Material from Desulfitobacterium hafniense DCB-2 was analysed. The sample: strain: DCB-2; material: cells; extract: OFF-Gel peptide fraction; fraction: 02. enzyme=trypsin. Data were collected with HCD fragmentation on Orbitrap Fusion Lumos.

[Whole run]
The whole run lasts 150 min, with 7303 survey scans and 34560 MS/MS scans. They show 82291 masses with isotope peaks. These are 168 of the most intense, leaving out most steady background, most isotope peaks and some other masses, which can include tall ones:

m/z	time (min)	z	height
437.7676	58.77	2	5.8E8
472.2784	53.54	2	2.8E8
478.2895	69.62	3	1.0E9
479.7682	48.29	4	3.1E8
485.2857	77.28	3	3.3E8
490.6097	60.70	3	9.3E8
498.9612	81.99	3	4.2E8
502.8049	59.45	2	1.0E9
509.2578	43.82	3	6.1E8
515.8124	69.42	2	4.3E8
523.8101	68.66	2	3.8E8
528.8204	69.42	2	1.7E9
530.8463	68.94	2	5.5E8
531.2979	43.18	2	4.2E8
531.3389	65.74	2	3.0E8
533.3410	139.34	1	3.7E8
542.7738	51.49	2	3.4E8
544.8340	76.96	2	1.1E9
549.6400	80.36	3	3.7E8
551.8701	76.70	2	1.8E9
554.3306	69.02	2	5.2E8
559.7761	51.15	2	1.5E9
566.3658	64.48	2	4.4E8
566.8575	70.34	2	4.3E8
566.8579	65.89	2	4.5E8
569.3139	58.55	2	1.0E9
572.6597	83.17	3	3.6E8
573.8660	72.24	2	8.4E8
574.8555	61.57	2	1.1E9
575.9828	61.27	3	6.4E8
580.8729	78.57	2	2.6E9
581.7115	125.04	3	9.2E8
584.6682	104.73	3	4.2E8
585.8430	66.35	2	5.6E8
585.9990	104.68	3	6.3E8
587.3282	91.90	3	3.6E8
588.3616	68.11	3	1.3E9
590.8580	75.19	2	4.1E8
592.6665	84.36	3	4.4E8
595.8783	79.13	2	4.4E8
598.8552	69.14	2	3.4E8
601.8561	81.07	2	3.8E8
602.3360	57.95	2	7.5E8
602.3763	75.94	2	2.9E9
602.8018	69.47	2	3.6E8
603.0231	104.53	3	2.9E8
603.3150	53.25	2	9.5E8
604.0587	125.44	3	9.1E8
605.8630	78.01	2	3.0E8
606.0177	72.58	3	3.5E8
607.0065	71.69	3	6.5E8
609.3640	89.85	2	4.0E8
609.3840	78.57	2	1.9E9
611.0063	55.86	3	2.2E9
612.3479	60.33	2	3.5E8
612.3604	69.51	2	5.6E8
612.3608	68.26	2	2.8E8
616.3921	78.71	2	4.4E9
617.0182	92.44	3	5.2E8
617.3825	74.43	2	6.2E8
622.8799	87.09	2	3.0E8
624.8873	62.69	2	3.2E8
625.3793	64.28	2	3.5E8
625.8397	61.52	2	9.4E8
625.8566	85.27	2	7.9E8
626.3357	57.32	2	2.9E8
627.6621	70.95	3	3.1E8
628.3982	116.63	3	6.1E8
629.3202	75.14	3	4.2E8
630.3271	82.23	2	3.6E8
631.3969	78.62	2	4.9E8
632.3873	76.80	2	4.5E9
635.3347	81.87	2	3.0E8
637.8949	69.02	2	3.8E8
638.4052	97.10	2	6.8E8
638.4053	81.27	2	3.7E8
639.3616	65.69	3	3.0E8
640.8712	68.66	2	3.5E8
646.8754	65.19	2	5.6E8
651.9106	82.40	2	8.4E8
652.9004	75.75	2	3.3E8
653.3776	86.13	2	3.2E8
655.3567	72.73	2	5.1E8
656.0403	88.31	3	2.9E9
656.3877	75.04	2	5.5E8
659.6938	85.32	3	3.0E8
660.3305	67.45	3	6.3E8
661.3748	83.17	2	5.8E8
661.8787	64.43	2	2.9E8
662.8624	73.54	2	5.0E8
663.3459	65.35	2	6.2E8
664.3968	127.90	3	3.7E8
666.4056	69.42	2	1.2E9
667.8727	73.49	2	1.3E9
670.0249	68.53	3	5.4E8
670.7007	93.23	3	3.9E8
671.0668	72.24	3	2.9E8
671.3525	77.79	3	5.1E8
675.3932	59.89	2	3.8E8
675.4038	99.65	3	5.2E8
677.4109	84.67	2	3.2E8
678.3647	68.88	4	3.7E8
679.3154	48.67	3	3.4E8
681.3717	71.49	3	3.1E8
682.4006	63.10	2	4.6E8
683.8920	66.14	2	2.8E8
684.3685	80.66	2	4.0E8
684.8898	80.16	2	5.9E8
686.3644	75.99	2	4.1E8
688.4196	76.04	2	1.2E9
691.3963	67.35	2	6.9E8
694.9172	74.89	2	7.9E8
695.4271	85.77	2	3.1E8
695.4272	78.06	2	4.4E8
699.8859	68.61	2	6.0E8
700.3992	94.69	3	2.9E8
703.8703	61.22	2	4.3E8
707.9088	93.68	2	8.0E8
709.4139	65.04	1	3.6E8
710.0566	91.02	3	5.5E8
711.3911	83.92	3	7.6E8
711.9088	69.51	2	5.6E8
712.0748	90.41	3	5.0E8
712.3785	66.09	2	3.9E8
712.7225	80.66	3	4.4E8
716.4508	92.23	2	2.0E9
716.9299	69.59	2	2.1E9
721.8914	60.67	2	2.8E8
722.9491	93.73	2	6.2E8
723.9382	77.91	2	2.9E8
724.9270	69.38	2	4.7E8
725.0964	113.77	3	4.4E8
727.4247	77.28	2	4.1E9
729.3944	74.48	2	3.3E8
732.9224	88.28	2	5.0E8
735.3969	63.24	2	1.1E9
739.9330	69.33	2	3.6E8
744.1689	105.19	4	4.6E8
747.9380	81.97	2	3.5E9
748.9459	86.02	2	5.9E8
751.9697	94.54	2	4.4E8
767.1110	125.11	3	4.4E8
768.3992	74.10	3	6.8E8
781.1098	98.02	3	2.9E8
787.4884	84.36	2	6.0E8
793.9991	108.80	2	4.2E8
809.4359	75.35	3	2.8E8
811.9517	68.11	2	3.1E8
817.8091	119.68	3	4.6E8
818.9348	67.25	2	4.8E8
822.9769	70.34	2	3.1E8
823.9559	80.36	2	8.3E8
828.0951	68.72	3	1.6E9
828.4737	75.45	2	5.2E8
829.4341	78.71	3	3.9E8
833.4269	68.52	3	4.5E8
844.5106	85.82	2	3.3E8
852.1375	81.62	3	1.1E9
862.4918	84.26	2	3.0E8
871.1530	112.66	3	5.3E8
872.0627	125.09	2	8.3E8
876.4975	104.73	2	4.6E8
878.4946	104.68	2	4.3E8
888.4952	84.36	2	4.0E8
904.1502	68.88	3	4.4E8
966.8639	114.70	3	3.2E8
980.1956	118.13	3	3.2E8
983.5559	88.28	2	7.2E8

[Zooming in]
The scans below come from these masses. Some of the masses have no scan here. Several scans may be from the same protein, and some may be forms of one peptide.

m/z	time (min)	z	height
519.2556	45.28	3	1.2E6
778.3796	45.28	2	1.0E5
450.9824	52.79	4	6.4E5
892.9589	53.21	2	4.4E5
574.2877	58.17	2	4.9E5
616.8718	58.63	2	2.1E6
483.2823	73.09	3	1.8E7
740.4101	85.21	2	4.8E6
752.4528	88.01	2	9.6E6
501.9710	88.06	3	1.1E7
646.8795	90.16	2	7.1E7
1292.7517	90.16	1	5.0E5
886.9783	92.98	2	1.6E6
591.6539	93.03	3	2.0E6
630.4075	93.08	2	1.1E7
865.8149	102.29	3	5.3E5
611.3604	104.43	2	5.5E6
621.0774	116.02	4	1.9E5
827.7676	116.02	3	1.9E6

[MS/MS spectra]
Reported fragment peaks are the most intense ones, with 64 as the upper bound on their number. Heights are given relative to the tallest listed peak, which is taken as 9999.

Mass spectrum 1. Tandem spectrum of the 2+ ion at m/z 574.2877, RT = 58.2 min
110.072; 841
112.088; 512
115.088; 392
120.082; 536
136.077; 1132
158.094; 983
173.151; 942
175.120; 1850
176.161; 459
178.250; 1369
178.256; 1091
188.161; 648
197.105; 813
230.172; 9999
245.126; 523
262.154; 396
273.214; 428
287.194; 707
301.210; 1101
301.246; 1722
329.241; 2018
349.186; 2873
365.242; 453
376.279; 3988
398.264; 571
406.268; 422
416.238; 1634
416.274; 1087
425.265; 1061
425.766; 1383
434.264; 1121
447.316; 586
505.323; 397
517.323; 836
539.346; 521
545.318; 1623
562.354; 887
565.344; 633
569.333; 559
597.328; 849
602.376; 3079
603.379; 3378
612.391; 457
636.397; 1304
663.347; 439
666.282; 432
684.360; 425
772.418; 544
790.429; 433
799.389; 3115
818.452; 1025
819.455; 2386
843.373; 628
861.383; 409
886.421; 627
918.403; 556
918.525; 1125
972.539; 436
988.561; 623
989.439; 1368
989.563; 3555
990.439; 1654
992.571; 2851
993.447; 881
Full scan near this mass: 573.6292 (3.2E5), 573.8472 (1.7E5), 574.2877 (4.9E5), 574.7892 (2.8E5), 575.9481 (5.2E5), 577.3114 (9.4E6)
Rank 1: [TMT6plex]-GFYSDSSR
ID confidence: very high, 99%
From: Methionine aminopeptidase (map, B8FQ36)
Interpreted peaks: 112.088 [imm R-NH3]; 120.082 [imm F]; 136.077 [imm Y]; 158.094 [y1-NH3]; 175.120 [y1]; 230.172 [cleaved tag]; 245.126 [y2-NH3]; 262.154 [y2]; 287.194 [b1]; 349.186 [y3]; 406.268 [a2]; 434.264 [b2]; 569.333 [a3]; 597.328 [b3]; 684.360 [b4]; 799.389 [b5]; 843.373 [y7-H2O]; 861.383 [y7]; 886.421 [b6]

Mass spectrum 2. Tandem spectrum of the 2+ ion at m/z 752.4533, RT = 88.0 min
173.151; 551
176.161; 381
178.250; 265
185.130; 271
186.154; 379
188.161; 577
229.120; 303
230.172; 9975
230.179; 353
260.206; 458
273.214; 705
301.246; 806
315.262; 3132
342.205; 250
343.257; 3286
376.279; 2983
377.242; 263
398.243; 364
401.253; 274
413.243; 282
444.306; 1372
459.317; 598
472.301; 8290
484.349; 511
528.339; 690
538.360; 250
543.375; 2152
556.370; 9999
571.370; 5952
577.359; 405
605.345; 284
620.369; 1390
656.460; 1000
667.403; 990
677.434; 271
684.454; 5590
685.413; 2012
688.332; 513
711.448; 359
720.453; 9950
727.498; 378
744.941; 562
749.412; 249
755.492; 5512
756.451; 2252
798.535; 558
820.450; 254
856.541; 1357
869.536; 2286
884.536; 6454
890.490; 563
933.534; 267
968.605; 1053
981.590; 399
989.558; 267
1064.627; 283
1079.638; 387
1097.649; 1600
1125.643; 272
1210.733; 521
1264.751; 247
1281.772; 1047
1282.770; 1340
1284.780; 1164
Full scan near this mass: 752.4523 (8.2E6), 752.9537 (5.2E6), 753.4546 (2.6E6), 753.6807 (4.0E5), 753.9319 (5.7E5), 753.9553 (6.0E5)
Rank 1: [TMT6plex]-IEVLAEPM[Oxidation]K[TMT6plex]
ID confidence: very high, 99%
From: RNA-binding protein KhpB (khpB, B8G0L4)
Interpreted peaks: 185.130 [internal LA]; 229.120 [internal EV]; 230.172 [cleaved tag]; 315.262 [a1]; 342.205 [internal EVL]; 343.257 [b1]; 376.279 [y1]; 413.243 [internal EVLA]; 444.306 [a2]; 459.317 [y2-CH4SO]; 472.301 [b2]; 543.375 [a3]; 556.370 [y3-CH4SO]; 571.370 [b3]; 620.369 [y3]; 656.460 [a4]; 684.454 [b4]; 685.413 [y4-CH4SO]; 720.453 [parent-CH4SO²⁺]; 727.498 [a5]; 749.412 [y4]; 755.492 [b5]; 756.451 [y5-CH4SO]; 820.450 [y5]; 856.541 [a6]; 869.536 [y6-CH4SO]; 884.536 [b6]; 933.534 [y6]; 968.605 [y7-CH4SO]; 981.590 [b7]; 1064.627 [b8-CH4SO]; 1097.649 [y8-CH4SO]

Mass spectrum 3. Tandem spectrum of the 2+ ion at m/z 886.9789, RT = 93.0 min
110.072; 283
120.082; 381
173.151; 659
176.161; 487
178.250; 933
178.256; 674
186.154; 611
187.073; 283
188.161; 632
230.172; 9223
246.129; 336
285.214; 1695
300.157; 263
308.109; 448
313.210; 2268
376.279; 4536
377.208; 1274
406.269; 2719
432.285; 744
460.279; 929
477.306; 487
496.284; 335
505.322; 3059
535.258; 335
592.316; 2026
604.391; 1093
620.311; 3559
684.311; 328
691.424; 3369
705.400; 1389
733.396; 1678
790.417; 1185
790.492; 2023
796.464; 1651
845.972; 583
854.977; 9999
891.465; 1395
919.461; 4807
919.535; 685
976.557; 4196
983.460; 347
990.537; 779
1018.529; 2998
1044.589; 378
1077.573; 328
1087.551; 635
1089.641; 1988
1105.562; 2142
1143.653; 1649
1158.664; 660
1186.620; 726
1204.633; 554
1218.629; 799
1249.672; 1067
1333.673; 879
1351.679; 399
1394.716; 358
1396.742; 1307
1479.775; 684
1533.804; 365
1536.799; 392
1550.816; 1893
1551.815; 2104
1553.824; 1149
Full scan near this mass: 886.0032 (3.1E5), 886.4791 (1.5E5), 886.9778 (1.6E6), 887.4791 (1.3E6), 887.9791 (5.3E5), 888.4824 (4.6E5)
Rank 1: [TMT6plex]-M[Oxidation]FC[Carbamidomethyl]IGEVSVEK[TMT6plex]
ID confidence: very high, 99%
From: Methionine aminopeptidase (map, B8FQ36)
Interpreted peaks: 120.082 [imm F]; 230.172 [cleaved tag]; 300.157 [internal IGE]; 376.279 [y1]; 377.208 [b1]; 460.279 [b2-CH4SO]; 496.284 [a2]; 505.322 [y2]; 604.391 [y3]; 620.311 [b3-CH4SO]; 684.311 [b3]; 691.424 [y4]; 733.396 [b4-CH4SO]; 790.417 [b5-CH4SO]; 790.492 [y5]; 854.977 [parent-CH4SO²⁺]; 919.461 [b6-CH4SO]; 919.535 [y6]; 976.557 [y7]; 983.460 [b6]; 1018.529 [b7-CH4SO]; 1089.641 [y8]; 1105.562 [b8-CH4SO]; 1204.633 [b9-CH4SO]; 1249.672 [y9]; 1333.673 [b10-CH4SO]; 1396.742 [y10]

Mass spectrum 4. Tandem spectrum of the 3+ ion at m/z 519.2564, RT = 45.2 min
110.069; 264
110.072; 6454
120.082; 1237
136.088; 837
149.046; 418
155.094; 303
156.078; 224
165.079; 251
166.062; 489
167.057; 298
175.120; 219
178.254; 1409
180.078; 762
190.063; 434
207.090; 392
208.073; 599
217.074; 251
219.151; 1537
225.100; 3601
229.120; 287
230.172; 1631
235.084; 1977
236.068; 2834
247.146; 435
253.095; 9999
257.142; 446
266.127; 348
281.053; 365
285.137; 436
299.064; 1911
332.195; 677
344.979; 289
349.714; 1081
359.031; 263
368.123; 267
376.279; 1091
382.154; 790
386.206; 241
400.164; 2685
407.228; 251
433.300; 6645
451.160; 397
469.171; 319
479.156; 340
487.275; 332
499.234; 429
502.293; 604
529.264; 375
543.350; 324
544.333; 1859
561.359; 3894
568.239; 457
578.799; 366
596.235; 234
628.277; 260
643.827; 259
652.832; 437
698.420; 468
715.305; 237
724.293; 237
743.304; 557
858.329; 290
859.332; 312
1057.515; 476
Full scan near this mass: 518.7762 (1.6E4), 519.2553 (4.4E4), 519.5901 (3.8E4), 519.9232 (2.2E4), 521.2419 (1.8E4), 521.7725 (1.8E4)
Rank 1: DHFVEDDHQGK[TMT6plex]
ID confidence: very high, 99%
From: 4Fe-4S ferredoxin iron-sulfur binding domain protein (Dhaf_4270, B8FUK5)
Interpreted peaks: 110.072 [imm H]; 120.082 [imm F]; 219.151 [internal FV-CO]; 225.100 [a2]; 229.120 [internal VE]; 230.172 [cleaved tag]; 235.084 [b2-H2O]; 247.146 [internal FV]; 253.095 [b2]; 257.142 [internal HF-CO]; 266.127 [internal HQ]; 285.137 [internal HF]; 349.714 [y4²⁺]; 368.123 [internal DDH]; 376.279 [y1]; 382.154 [b3-H2O]; 400.164 [b3]; 407.228 [y5²⁺]; 433.300 [y2]; 499.234 [b4]; 529.264 [y7²⁺]; 543.350 [y3-H2O]; 544.333 [y3-NH3]; 561.359 [y3]; 578.799 [y8²⁺]; 628.277 [b5]; 698.420 [y4]; 715.305 [a6]; 743.304 [b6]; 858.329 [b7]; 859.332 [b7 M+1]; 1057.515 [y7]

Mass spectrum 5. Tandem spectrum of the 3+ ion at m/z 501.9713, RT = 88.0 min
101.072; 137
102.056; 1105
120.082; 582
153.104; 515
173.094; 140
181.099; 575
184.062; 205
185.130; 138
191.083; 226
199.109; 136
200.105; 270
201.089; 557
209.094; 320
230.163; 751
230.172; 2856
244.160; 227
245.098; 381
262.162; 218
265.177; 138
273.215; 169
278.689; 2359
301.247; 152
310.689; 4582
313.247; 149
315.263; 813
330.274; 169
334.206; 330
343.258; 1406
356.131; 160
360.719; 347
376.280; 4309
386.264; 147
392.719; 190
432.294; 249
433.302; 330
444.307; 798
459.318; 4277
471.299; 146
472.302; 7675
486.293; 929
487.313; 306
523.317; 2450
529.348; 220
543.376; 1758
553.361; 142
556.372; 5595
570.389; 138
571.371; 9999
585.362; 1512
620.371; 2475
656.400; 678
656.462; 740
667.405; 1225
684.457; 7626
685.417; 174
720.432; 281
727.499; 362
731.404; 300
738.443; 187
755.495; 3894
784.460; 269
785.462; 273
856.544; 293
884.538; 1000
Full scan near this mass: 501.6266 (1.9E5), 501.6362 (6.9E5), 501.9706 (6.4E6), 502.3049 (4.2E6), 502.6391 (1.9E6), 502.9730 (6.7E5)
The same neutral mass as scan 2, in a different charge state and at about the same time. Shared peaks include that scan's b1, b2, b3, b4, b5, b6, y1 and y3.
Rank 1: [TMT6plex]-IEVLAEPM[Oxidation]K[TMT6plex]
ID confidence: very high, 99%
From: RNA-binding protein KhpB (khpB, B8G0L4)
Interpreted peaks: 102.056 [imm E]; 173.094 [internal AE-CO]; 185.130 [internal LA]; 201.089 [internal AE]; 230.163 [y2-CH4SO²⁺]; 230.172 [cleaved tag]; 245.098 [internal PM[Oxidation]]; 262.162 [y2²⁺]; 278.689 [y3-CH4SO²⁺]; 310.689 [y3²⁺]; 315.263 [a1]; 343.258 [b1]; 376.280 [y1]; 444.307 [a2]; 459.318 [y2-CH4SO]; 472.302 [b2]; 523.317 [y2]; 543.376 [a3]; 553.361 [b3-H2O]; 556.372 [y3-CH4SO]; 571.371 [b3]; 620.371 [y3]; 656.462 [a4]; 684.457 [b4]; 685.417 [y4-CH4SO]; 727.499 [a5]; 731.404 [y4-H2O]; 755.495 [b5]; 856.544 [a6]; 884.538 [b6]

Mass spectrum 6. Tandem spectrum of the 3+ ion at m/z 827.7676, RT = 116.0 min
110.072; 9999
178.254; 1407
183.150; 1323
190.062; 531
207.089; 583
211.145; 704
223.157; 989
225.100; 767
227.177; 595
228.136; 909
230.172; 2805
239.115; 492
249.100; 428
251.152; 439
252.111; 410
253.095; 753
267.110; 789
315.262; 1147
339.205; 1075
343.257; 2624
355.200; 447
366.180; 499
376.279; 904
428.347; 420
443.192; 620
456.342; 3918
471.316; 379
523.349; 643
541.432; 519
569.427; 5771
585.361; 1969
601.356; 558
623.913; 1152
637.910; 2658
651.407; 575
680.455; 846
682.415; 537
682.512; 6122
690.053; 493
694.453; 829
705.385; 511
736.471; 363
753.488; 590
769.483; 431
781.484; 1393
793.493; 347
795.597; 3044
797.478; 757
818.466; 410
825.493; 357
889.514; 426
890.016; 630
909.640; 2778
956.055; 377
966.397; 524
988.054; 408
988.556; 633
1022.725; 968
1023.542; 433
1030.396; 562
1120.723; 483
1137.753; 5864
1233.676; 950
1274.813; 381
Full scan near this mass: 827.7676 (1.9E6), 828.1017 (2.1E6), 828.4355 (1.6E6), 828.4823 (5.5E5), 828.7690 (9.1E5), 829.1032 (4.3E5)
Rank 1: [TMT6plex]-LLILLNLDHIM[Oxidation]GGEM[Oxidation]NHESA
ID confidence: very high, 99%
From: Chemotaxis protein CheW (Dhaf_4154, B8FTS0)
Interpreted peaks: 110.072 [imm H]; 223.157 [internal HI-CO]; 225.100 [internal DH-CO]; 227.177 [internal LI]; 228.136 [internal LN]; 230.172 [cleaved tag]; 239.115 [internal HE-CO]; 249.100 [internal HE-H2O]; 251.152 [internal HI]; 252.111 [internal NH]; 253.095 [internal DH]; 267.110 [internal HE]; 315.262 [a1]; 343.257 [b1]; 366.180 [internal LDH]; 428.347 [a2]; 443.192 [y4]; 456.342 [b2]; 541.432 [a3]; 569.427 [b3]; 637.910 [b9²⁺]; 682.512 [b4]; 694.453 [b10²⁺]; 795.597 [b5]; 889.514 [b14²⁺]; 890.016 [b14²⁺ M+1]; 909.640 [b6]; 1022.725 [b7]; 1030.396 [y10-CH4SO]; 1120.723 [b8-NH3]; 1137.753 [b8]; 1274.813 [b9]

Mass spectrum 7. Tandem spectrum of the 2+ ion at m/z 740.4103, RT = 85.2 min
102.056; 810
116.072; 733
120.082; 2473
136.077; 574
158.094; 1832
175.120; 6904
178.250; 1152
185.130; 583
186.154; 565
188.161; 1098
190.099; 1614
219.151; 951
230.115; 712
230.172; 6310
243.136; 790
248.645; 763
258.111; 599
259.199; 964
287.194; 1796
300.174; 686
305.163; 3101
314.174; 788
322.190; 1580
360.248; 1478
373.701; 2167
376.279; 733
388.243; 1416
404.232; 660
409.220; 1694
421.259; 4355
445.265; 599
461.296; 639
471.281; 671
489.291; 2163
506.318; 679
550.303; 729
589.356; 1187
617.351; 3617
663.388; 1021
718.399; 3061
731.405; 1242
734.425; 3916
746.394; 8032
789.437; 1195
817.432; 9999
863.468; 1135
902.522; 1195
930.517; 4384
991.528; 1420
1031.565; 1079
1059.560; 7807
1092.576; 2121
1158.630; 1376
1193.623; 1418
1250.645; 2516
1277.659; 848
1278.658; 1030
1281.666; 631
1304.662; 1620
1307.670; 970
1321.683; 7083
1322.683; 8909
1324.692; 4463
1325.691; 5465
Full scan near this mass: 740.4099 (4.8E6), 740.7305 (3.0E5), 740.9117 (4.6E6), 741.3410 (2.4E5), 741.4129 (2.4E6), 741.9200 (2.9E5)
Rank 1: [TMT6plex]-GTTQEALEVFR
ID confidence: very high, 99%
From: Pyrroline-5-carboxylate reductase (proC, B8FUB4)
Interpreted peaks: 102.056 [imm E]; 120.082 [imm F]; 158.094 [y1-NH3]; 175.120 [y1]; 185.130 [internal AL]; 230.115 [internal TQ]; 230.172 [cleaved tag]; 243.136 [internal LE]; 258.111 [internal QE]; 259.199 [a1]; 287.194 [b1]; 305.163 [y2-NH3]; 314.174 [internal EAL]; 322.190 [y2]; 360.248 [a2]; 388.243 [b2]; 404.232 [y3-NH3]; 421.259 [y3]; 461.296 [a3]; 471.281 [b3-H2O]; 489.291 [b3]; 550.303 [y4]; 589.356 [a4]; 617.351 [b4]; 663.388 [y5]; 718.399 [a5]; 731.405 [parent-H2O²⁺]; 734.425 [y6]; 746.394 [b5]; 789.437 [a6]; 817.432 [b6]; 863.468 [y7]; 902.522 [a7]; 930.517 [b7]; 991.528 [y8]; 1031.565 [a8]; 1059.560 [b8]; 1092.576 [y9]; 1158.630 [b9]; 1193.623 [y10]

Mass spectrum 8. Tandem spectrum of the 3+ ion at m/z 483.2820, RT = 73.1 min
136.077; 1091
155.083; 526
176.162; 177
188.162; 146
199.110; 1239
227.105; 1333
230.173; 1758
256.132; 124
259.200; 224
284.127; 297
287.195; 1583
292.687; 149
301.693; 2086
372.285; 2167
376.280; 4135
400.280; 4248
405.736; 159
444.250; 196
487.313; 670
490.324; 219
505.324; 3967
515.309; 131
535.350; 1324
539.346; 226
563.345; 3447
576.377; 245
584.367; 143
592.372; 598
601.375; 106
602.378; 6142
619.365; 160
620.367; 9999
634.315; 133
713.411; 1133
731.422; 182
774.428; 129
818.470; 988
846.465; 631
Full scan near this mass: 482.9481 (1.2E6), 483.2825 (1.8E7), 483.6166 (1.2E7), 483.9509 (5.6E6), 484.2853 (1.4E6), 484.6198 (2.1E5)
Rank 1: [Acetyl]-MK[TMT6plex]VSEPEK[TMT6plex]
ID confidence: low, 55%
From: Uncharacterized protein (Dhaf_0666, B8FVU5), if the peptide is right
Interpreted peaks: 230.173 [cleaved tag]; 292.687 [y3-H2O²⁺]; 301.693 [y3²⁺]; 376.280 [y1]; 487.313 [y2-H2O]; 505.324 [y2]; 584.367 [y3-H2O]; 602.378 [y3]; 713.411 [y4-H2O]; 731.422 [y4]; 818.470 [a5]; 846.465 [b5]

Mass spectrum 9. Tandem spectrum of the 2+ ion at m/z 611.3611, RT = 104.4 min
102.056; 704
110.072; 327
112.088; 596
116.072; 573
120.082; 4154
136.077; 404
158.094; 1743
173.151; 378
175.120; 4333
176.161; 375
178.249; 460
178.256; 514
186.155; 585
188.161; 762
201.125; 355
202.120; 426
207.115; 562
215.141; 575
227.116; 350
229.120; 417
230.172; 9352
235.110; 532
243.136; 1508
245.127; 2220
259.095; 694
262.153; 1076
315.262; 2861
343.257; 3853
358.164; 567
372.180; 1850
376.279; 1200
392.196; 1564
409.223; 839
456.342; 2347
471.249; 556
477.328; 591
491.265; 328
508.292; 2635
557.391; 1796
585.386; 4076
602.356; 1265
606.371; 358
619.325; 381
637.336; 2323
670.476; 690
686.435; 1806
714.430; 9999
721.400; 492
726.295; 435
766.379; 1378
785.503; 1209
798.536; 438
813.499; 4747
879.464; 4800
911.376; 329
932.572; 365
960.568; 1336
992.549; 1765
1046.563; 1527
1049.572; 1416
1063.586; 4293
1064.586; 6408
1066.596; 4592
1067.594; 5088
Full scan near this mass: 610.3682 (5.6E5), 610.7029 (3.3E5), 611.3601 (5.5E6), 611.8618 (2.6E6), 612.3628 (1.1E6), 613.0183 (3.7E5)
Rank 1: [TMT6plex]-ILEEVFSR
ID confidence: very high, 99%
From: Cystathionine gamma-synthase (Dhaf_1383, B8G2C1)
Interpreted peaks: 102.056 [imm E]; 112.088 [imm R-NH3]; 120.082 [imm F]; 158.094 [y1-NH3]; 175.120 [y1]; 201.125 [internal EV-CO]; 207.115 [internal FS-CO]; 215.141 [internal LE-CO]; 229.120 [internal EV]; 230.172 [cleaved tag]; 235.110 [internal FS]; 243.136 [internal LE]; 245.127 [y2-NH3]; 259.095 [internal EE]; 262.153 [y2]; 315.262 [a1]; 343.257 [b1]; 358.164 [internal EEV]; 372.180 [internal LEE]; 392.196 [y3-NH3]; 409.223 [y3]; 456.342 [b2]; 471.249 [internal LEEV]; 491.265 [y4-NH3]; 508.292 [y4]; 557.391 [a3]; 585.386 [b3]; 602.356 [parent-H2O²⁺]; 619.325 [y5-H2O]; 637.336 [y5]; 686.435 [a4]; 714.430 [b4]; 766.379 [y6]; 785.503 [a5]; 813.499 [b5]; 879.464 [y7]; 932.572 [a6]; 960.568 [b6]

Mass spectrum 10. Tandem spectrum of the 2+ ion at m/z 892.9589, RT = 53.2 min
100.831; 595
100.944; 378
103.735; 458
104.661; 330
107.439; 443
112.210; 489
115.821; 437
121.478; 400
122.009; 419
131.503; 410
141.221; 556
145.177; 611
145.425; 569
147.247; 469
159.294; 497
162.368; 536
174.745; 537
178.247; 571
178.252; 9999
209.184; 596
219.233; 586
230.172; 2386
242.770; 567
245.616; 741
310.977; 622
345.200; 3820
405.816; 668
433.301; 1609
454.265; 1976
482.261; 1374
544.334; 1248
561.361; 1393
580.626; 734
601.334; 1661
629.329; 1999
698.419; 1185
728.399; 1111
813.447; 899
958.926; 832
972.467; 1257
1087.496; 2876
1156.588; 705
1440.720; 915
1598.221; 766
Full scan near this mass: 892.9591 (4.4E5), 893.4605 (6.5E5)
Relative to scan 4, the neutral mass is about 229.16 Da heavier. The peaks in common include that scan's y2, y3 and y4. Moved by the same mass: that scan's b2 to 482.261, b3 to 629.329, b4 to 728.399, b6 to 972.467, b7 to 1087.496.
Rank 1: [TMT6plex]-DHFVEDDHQGK[TMT6plex]
ID confidence: very high, 99%
From: 4Fe-4S ferredoxin iron-sulfur binding domain protein (Dhaf_4270, B8FUK5)
Interpreted peaks: 230.172 [cleaved tag]; 345.200 [b1]; 433.301 [y2]; 454.265 [a2]; 482.261 [b2]; 544.334 [y3-NH3]; 561.361 [y3]; 601.334 [a3]; 629.329 [b3]; 698.419 [y4]; 728.399 [b4]; 813.447 [y5]; 972.467 [b6]; 1087.496 [b7]; 1156.588 [y8]; 1440.720 [y10]

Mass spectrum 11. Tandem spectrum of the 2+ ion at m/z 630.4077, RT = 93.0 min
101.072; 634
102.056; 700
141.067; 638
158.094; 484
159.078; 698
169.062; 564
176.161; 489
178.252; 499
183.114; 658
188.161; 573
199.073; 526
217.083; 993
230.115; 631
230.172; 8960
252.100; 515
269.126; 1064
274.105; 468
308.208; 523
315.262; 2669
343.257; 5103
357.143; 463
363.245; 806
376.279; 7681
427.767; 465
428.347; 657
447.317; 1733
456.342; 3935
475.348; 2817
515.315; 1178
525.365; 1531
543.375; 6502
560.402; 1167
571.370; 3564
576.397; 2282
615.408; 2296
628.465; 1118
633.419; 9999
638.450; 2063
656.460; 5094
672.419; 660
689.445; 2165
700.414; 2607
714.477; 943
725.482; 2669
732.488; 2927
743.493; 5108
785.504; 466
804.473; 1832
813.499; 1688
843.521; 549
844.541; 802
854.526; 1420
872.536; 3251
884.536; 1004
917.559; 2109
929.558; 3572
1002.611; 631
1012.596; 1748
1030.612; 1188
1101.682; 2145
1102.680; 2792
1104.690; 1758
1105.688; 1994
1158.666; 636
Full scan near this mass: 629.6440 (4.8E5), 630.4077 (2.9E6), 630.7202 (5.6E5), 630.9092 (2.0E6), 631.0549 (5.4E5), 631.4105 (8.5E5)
Rank 1: [TMT6plex]-LIDELAK[TMT6plex]
ID confidence: very high, 99%
From: DUF2200 domain-containing protein (Dhaf_2891, B8FYJ1)
Interpreted peaks: 102.056 [imm E]; 230.172 [cleaved tag]; 315.262 [a1]; 343.257 [b1]; 376.279 [y1]; 428.347 [a2]; 447.317 [y2]; 456.342 [b2]; 543.375 [a3]; 560.402 [y3]; 571.370 [b3]; 672.419 [y4-NH3]; 689.445 [y4]; 700.414 [b4]; 785.504 [a5]; 804.473 [y5]; 813.499 [b5]; 884.536 [b6]; 917.559 [y6]

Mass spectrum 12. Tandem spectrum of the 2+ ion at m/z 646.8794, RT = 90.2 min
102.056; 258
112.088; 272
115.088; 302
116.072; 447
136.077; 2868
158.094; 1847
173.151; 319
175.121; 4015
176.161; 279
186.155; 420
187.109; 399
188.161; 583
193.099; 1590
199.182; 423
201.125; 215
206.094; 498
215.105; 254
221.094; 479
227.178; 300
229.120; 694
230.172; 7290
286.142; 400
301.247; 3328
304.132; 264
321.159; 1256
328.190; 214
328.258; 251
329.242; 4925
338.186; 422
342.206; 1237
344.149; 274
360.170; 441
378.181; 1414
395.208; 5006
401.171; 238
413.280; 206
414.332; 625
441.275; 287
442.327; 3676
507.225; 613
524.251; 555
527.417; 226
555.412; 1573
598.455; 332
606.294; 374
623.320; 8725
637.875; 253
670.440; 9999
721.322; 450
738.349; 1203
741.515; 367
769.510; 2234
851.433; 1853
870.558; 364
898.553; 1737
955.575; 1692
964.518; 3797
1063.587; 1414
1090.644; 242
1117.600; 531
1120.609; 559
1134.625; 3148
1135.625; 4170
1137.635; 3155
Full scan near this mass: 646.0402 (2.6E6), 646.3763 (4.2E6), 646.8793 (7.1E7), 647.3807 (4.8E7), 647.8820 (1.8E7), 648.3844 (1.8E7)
Rank 1: [TMT6plex]-VIIDVEGYR
ID confidence: very high, 99%
From: RNA-binding protein KhpB (khpB, B8G0L4)
Interpreted peaks: 102.056 [imm E]; 112.088 [imm R-NH3]; 136.077 [imm Y]; 158.094 [y1-NH3]; 175.121 [y1]; 187.109 [internal DV-CO]; 193.099 [internal GY-CO]; 199.182 [internal II-CO]; 201.125 [internal ID-CO]; 215.105 [internal DV]; 221.094 [internal GY]; 227.178 [internal II]; 229.120 [internal ID]; 230.172 [cleaved tag]; 286.142 [internal VEG]; 301.247 [a1]; 321.159 [y2-NH3]; 328.190 [internal IDV]; 329.242 [b1]; 338.186 [y2]; 342.206 [internal IID]; 344.149 [internal DVE]; 378.181 [y3-NH3]; 395.208 [y3]; 401.171 [internal DVEG]; 414.332 [a2]; 441.275 [internal IIDV]; 442.327 [b2]; 507.225 [y4-NH3]; 524.251 [y4]; 527.417 [a3]; 555.412 [b3]; 606.294 [y5-NH3]; 623.320 [y5]; 637.875 [parent-H2O²⁺]; 670.440 [b4]; 721.322 [y6-NH3]; 738.349 [y6]; 741.515 [a5]; 769.510 [b5]; 851.433 [y7]; 870.558 [a6]; 898.553 [b6]; 955.575 [b7]; 964.518 [y8]

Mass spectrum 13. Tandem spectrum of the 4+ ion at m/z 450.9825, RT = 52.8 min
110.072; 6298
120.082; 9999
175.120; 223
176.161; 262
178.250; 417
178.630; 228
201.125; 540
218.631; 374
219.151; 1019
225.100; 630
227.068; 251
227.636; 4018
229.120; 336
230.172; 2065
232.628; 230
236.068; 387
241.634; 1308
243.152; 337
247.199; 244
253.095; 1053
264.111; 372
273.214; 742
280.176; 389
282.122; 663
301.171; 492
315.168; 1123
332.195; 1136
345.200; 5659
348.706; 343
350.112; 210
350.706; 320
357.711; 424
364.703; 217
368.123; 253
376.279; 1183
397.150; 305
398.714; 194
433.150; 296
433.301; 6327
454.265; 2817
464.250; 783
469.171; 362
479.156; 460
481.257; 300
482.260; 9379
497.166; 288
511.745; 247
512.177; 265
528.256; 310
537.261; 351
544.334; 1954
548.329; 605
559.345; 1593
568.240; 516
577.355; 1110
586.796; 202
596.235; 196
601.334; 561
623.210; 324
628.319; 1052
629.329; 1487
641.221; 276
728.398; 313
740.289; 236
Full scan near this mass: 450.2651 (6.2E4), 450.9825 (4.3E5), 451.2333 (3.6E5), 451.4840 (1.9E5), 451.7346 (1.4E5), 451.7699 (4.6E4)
Compared with scan 10, the neutral mass is about 16.00 Da heavier. Recurring here: that scan's b1, b2, b3, b4 and y2.
Rank 1: [TMT6plex]-DHFVEDDH[Oxidation]QGK[TMT6plex]
ID confidence: low, 60%
From: 4Fe-4S ferredoxin iron-sulfur binding domain protein (Dhaf_4270, B8FUK5), if the peptide is right
Interpreted peaks: 110.072 [imm H]; 120.082 [imm F]; 201.125 [internal VE-CO]; 229.120 [internal VE]; 230.172 [cleaved tag]; 232.628 [b2-H2O²⁺]; 241.634 [b2²⁺]; 282.122 [internal H[Oxidation]Q]; 315.168 [b3²⁺]; 345.200 [b1]; 357.711 [y4²⁺]; 364.703 [b4²⁺]; 376.279 [y1]; 397.150 [internal DH[Oxidation]Q]; 433.301 [y2]; 454.265 [a2]; 464.250 [b2-H2O]; 482.260 [b2]; 512.177 [internal DDH[Oxidation]Q]; 528.256 [y7-H2O²⁺]; 537.261 [y7²⁺]; 544.334 [y3-NH3]; 586.796 [y8²⁺]; 601.334 [a3]; 629.329 [b3]; 728.398 [b4]

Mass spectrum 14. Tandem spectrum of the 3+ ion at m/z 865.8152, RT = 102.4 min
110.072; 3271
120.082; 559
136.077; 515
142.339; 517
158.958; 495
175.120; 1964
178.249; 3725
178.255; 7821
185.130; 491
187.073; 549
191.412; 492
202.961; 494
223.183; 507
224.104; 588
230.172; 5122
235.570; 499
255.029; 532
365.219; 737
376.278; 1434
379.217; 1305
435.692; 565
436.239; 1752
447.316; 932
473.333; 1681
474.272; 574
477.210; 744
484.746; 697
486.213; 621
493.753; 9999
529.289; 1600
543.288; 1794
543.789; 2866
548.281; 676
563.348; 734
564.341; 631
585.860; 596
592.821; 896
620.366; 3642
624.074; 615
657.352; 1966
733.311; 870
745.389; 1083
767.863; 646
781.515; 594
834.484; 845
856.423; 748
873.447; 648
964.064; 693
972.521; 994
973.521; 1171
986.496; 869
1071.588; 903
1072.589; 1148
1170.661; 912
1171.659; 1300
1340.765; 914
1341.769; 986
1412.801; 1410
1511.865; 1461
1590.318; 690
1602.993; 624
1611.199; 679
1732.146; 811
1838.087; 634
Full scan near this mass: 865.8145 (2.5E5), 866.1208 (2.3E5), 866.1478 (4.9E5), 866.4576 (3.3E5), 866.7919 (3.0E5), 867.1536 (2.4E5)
Rank 1: [TMT6plex]-YLGGHNDVVAGLVVVQGEELAAR
ID confidence: very high, 99%
From: Cystathionine gamma-synthase (Dhaf_1383, B8G2C1)
Interpreted peaks: 110.072 [imm H]; 136.077 [imm Y]; 175.120 [y1]; 230.172 [cleaved tag]; 379.217 [b5²⁺]; 436.239 [b6²⁺]; 484.746 [b7-H2O²⁺]; 493.753 [b7²⁺]; 543.288 [b8²⁺]; 563.348 [b3]; 592.821 [b9²⁺]; 620.366 [b4]; 745.389 [y7]; 856.423 [y8-NH3]; 873.447 [y8]; 972.521 [y9]; 973.521 [y9 M+1]; 986.496 [b7]; 1071.588 [y10]; 1072.589 [y10 M+1]; 1170.661 [y11]; 1171.659 [y11 M+1]; 1340.765 [y13]; 1341.769 [y13 M+1]

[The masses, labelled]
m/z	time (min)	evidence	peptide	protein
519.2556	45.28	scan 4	DHFVEDDHQGK[TMT6plex]	4Fe-4S ferredoxin iron-sulfur binding domain protein (B8FUK5)
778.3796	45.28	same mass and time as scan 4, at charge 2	DHFVEDDHQGK[TMT6plex]	4Fe-4S ferredoxin iron-sulfur binding domain protein (B8FUK5)
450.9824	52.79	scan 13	[TMT6plex]-DHFVEDDH[Oxidation]QGK[TMT6plex] (uncertain)	4Fe-4S ferredoxin iron-sulfur binding domain protein (B8FUK5), if the peptide is right
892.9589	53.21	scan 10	[TMT6plex]-DHFVEDDHQGK[TMT6plex]	4Fe-4S ferredoxin iron-sulfur binding domain protein (B8FUK5)
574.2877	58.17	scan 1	[TMT6plex]-GFYSDSSR	map
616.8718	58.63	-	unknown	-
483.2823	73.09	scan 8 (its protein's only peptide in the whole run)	[Acetyl]-MK[TMT6plex]VSEPEK[TMT6plex] (uncertain)	Uncharacterized protein (B8FVU5), if the peptide is right (rests on one peptide)
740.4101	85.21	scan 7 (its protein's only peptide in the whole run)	[TMT6plex]-GTTQEALEVFR	proC (rests on one peptide)
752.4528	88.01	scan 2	[TMT6plex]-IEVLAEPM[Oxidation]K[TMT6plex]	khpB
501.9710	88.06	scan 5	[TMT6plex]-IEVLAEPM[Oxidation]K[TMT6plex]	khpB
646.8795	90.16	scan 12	[TMT6plex]-VIIDVEGYR	khpB
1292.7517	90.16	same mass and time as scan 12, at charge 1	[TMT6plex]-VIIDVEGYR	khpB
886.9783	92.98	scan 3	[TMT6plex]-M[Oxidation]FC[Carbamidomethyl]IGEVSVEK[TMT6plex]	map
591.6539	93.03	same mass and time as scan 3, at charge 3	[TMT6plex]-M[Oxidation]FC[Carbamidomethyl]IGEVSVEK[TMT6plex]	map
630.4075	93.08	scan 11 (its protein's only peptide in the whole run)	[TMT6plex]-LIDELAK[TMT6plex]	DUF2200 domain-containing protein (B8FYJ1) (rests on one peptide)
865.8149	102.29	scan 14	[TMT6plex]-YLGGHNDVVAGLVVVQGEELAAR	Cystathionine gamma-synthase (B8G2C1)
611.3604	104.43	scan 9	[TMT6plex]-ILEEVFSR	Cystathionine gamma-synthase (B8G2C1)
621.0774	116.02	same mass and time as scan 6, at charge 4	[TMT6plex]-LLILLNLDHIM[Oxidation]GGEM[Oxidation]NHESA	Chemotaxis protein CheW (B8FTS0)
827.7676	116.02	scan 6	[TMT6plex]-LLILLNLDHIM[Oxidation]GGEM[Oxidation]NHESA	Chemotaxis protein CheW (B8FTS0)

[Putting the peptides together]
- Scans 1 and 3: 2 peptides of Methionine aminopeptidase (map, B8FQ36). These scans cover residues 144-162 of its 291 residues.
- Scans 2, 5 and 12: 2 peptides of RNA-binding protein KhpB (khpB, B8G0L4). These scans cover residues 31-39 and 132-140 of its 212 residues.
- Scans 9 and 14: 2 peptides of Cystathionine gamma-synthase (Dhaf_1383, B8G2C1). These scans cover residues 103-110 and 195-217 of its 376 residues.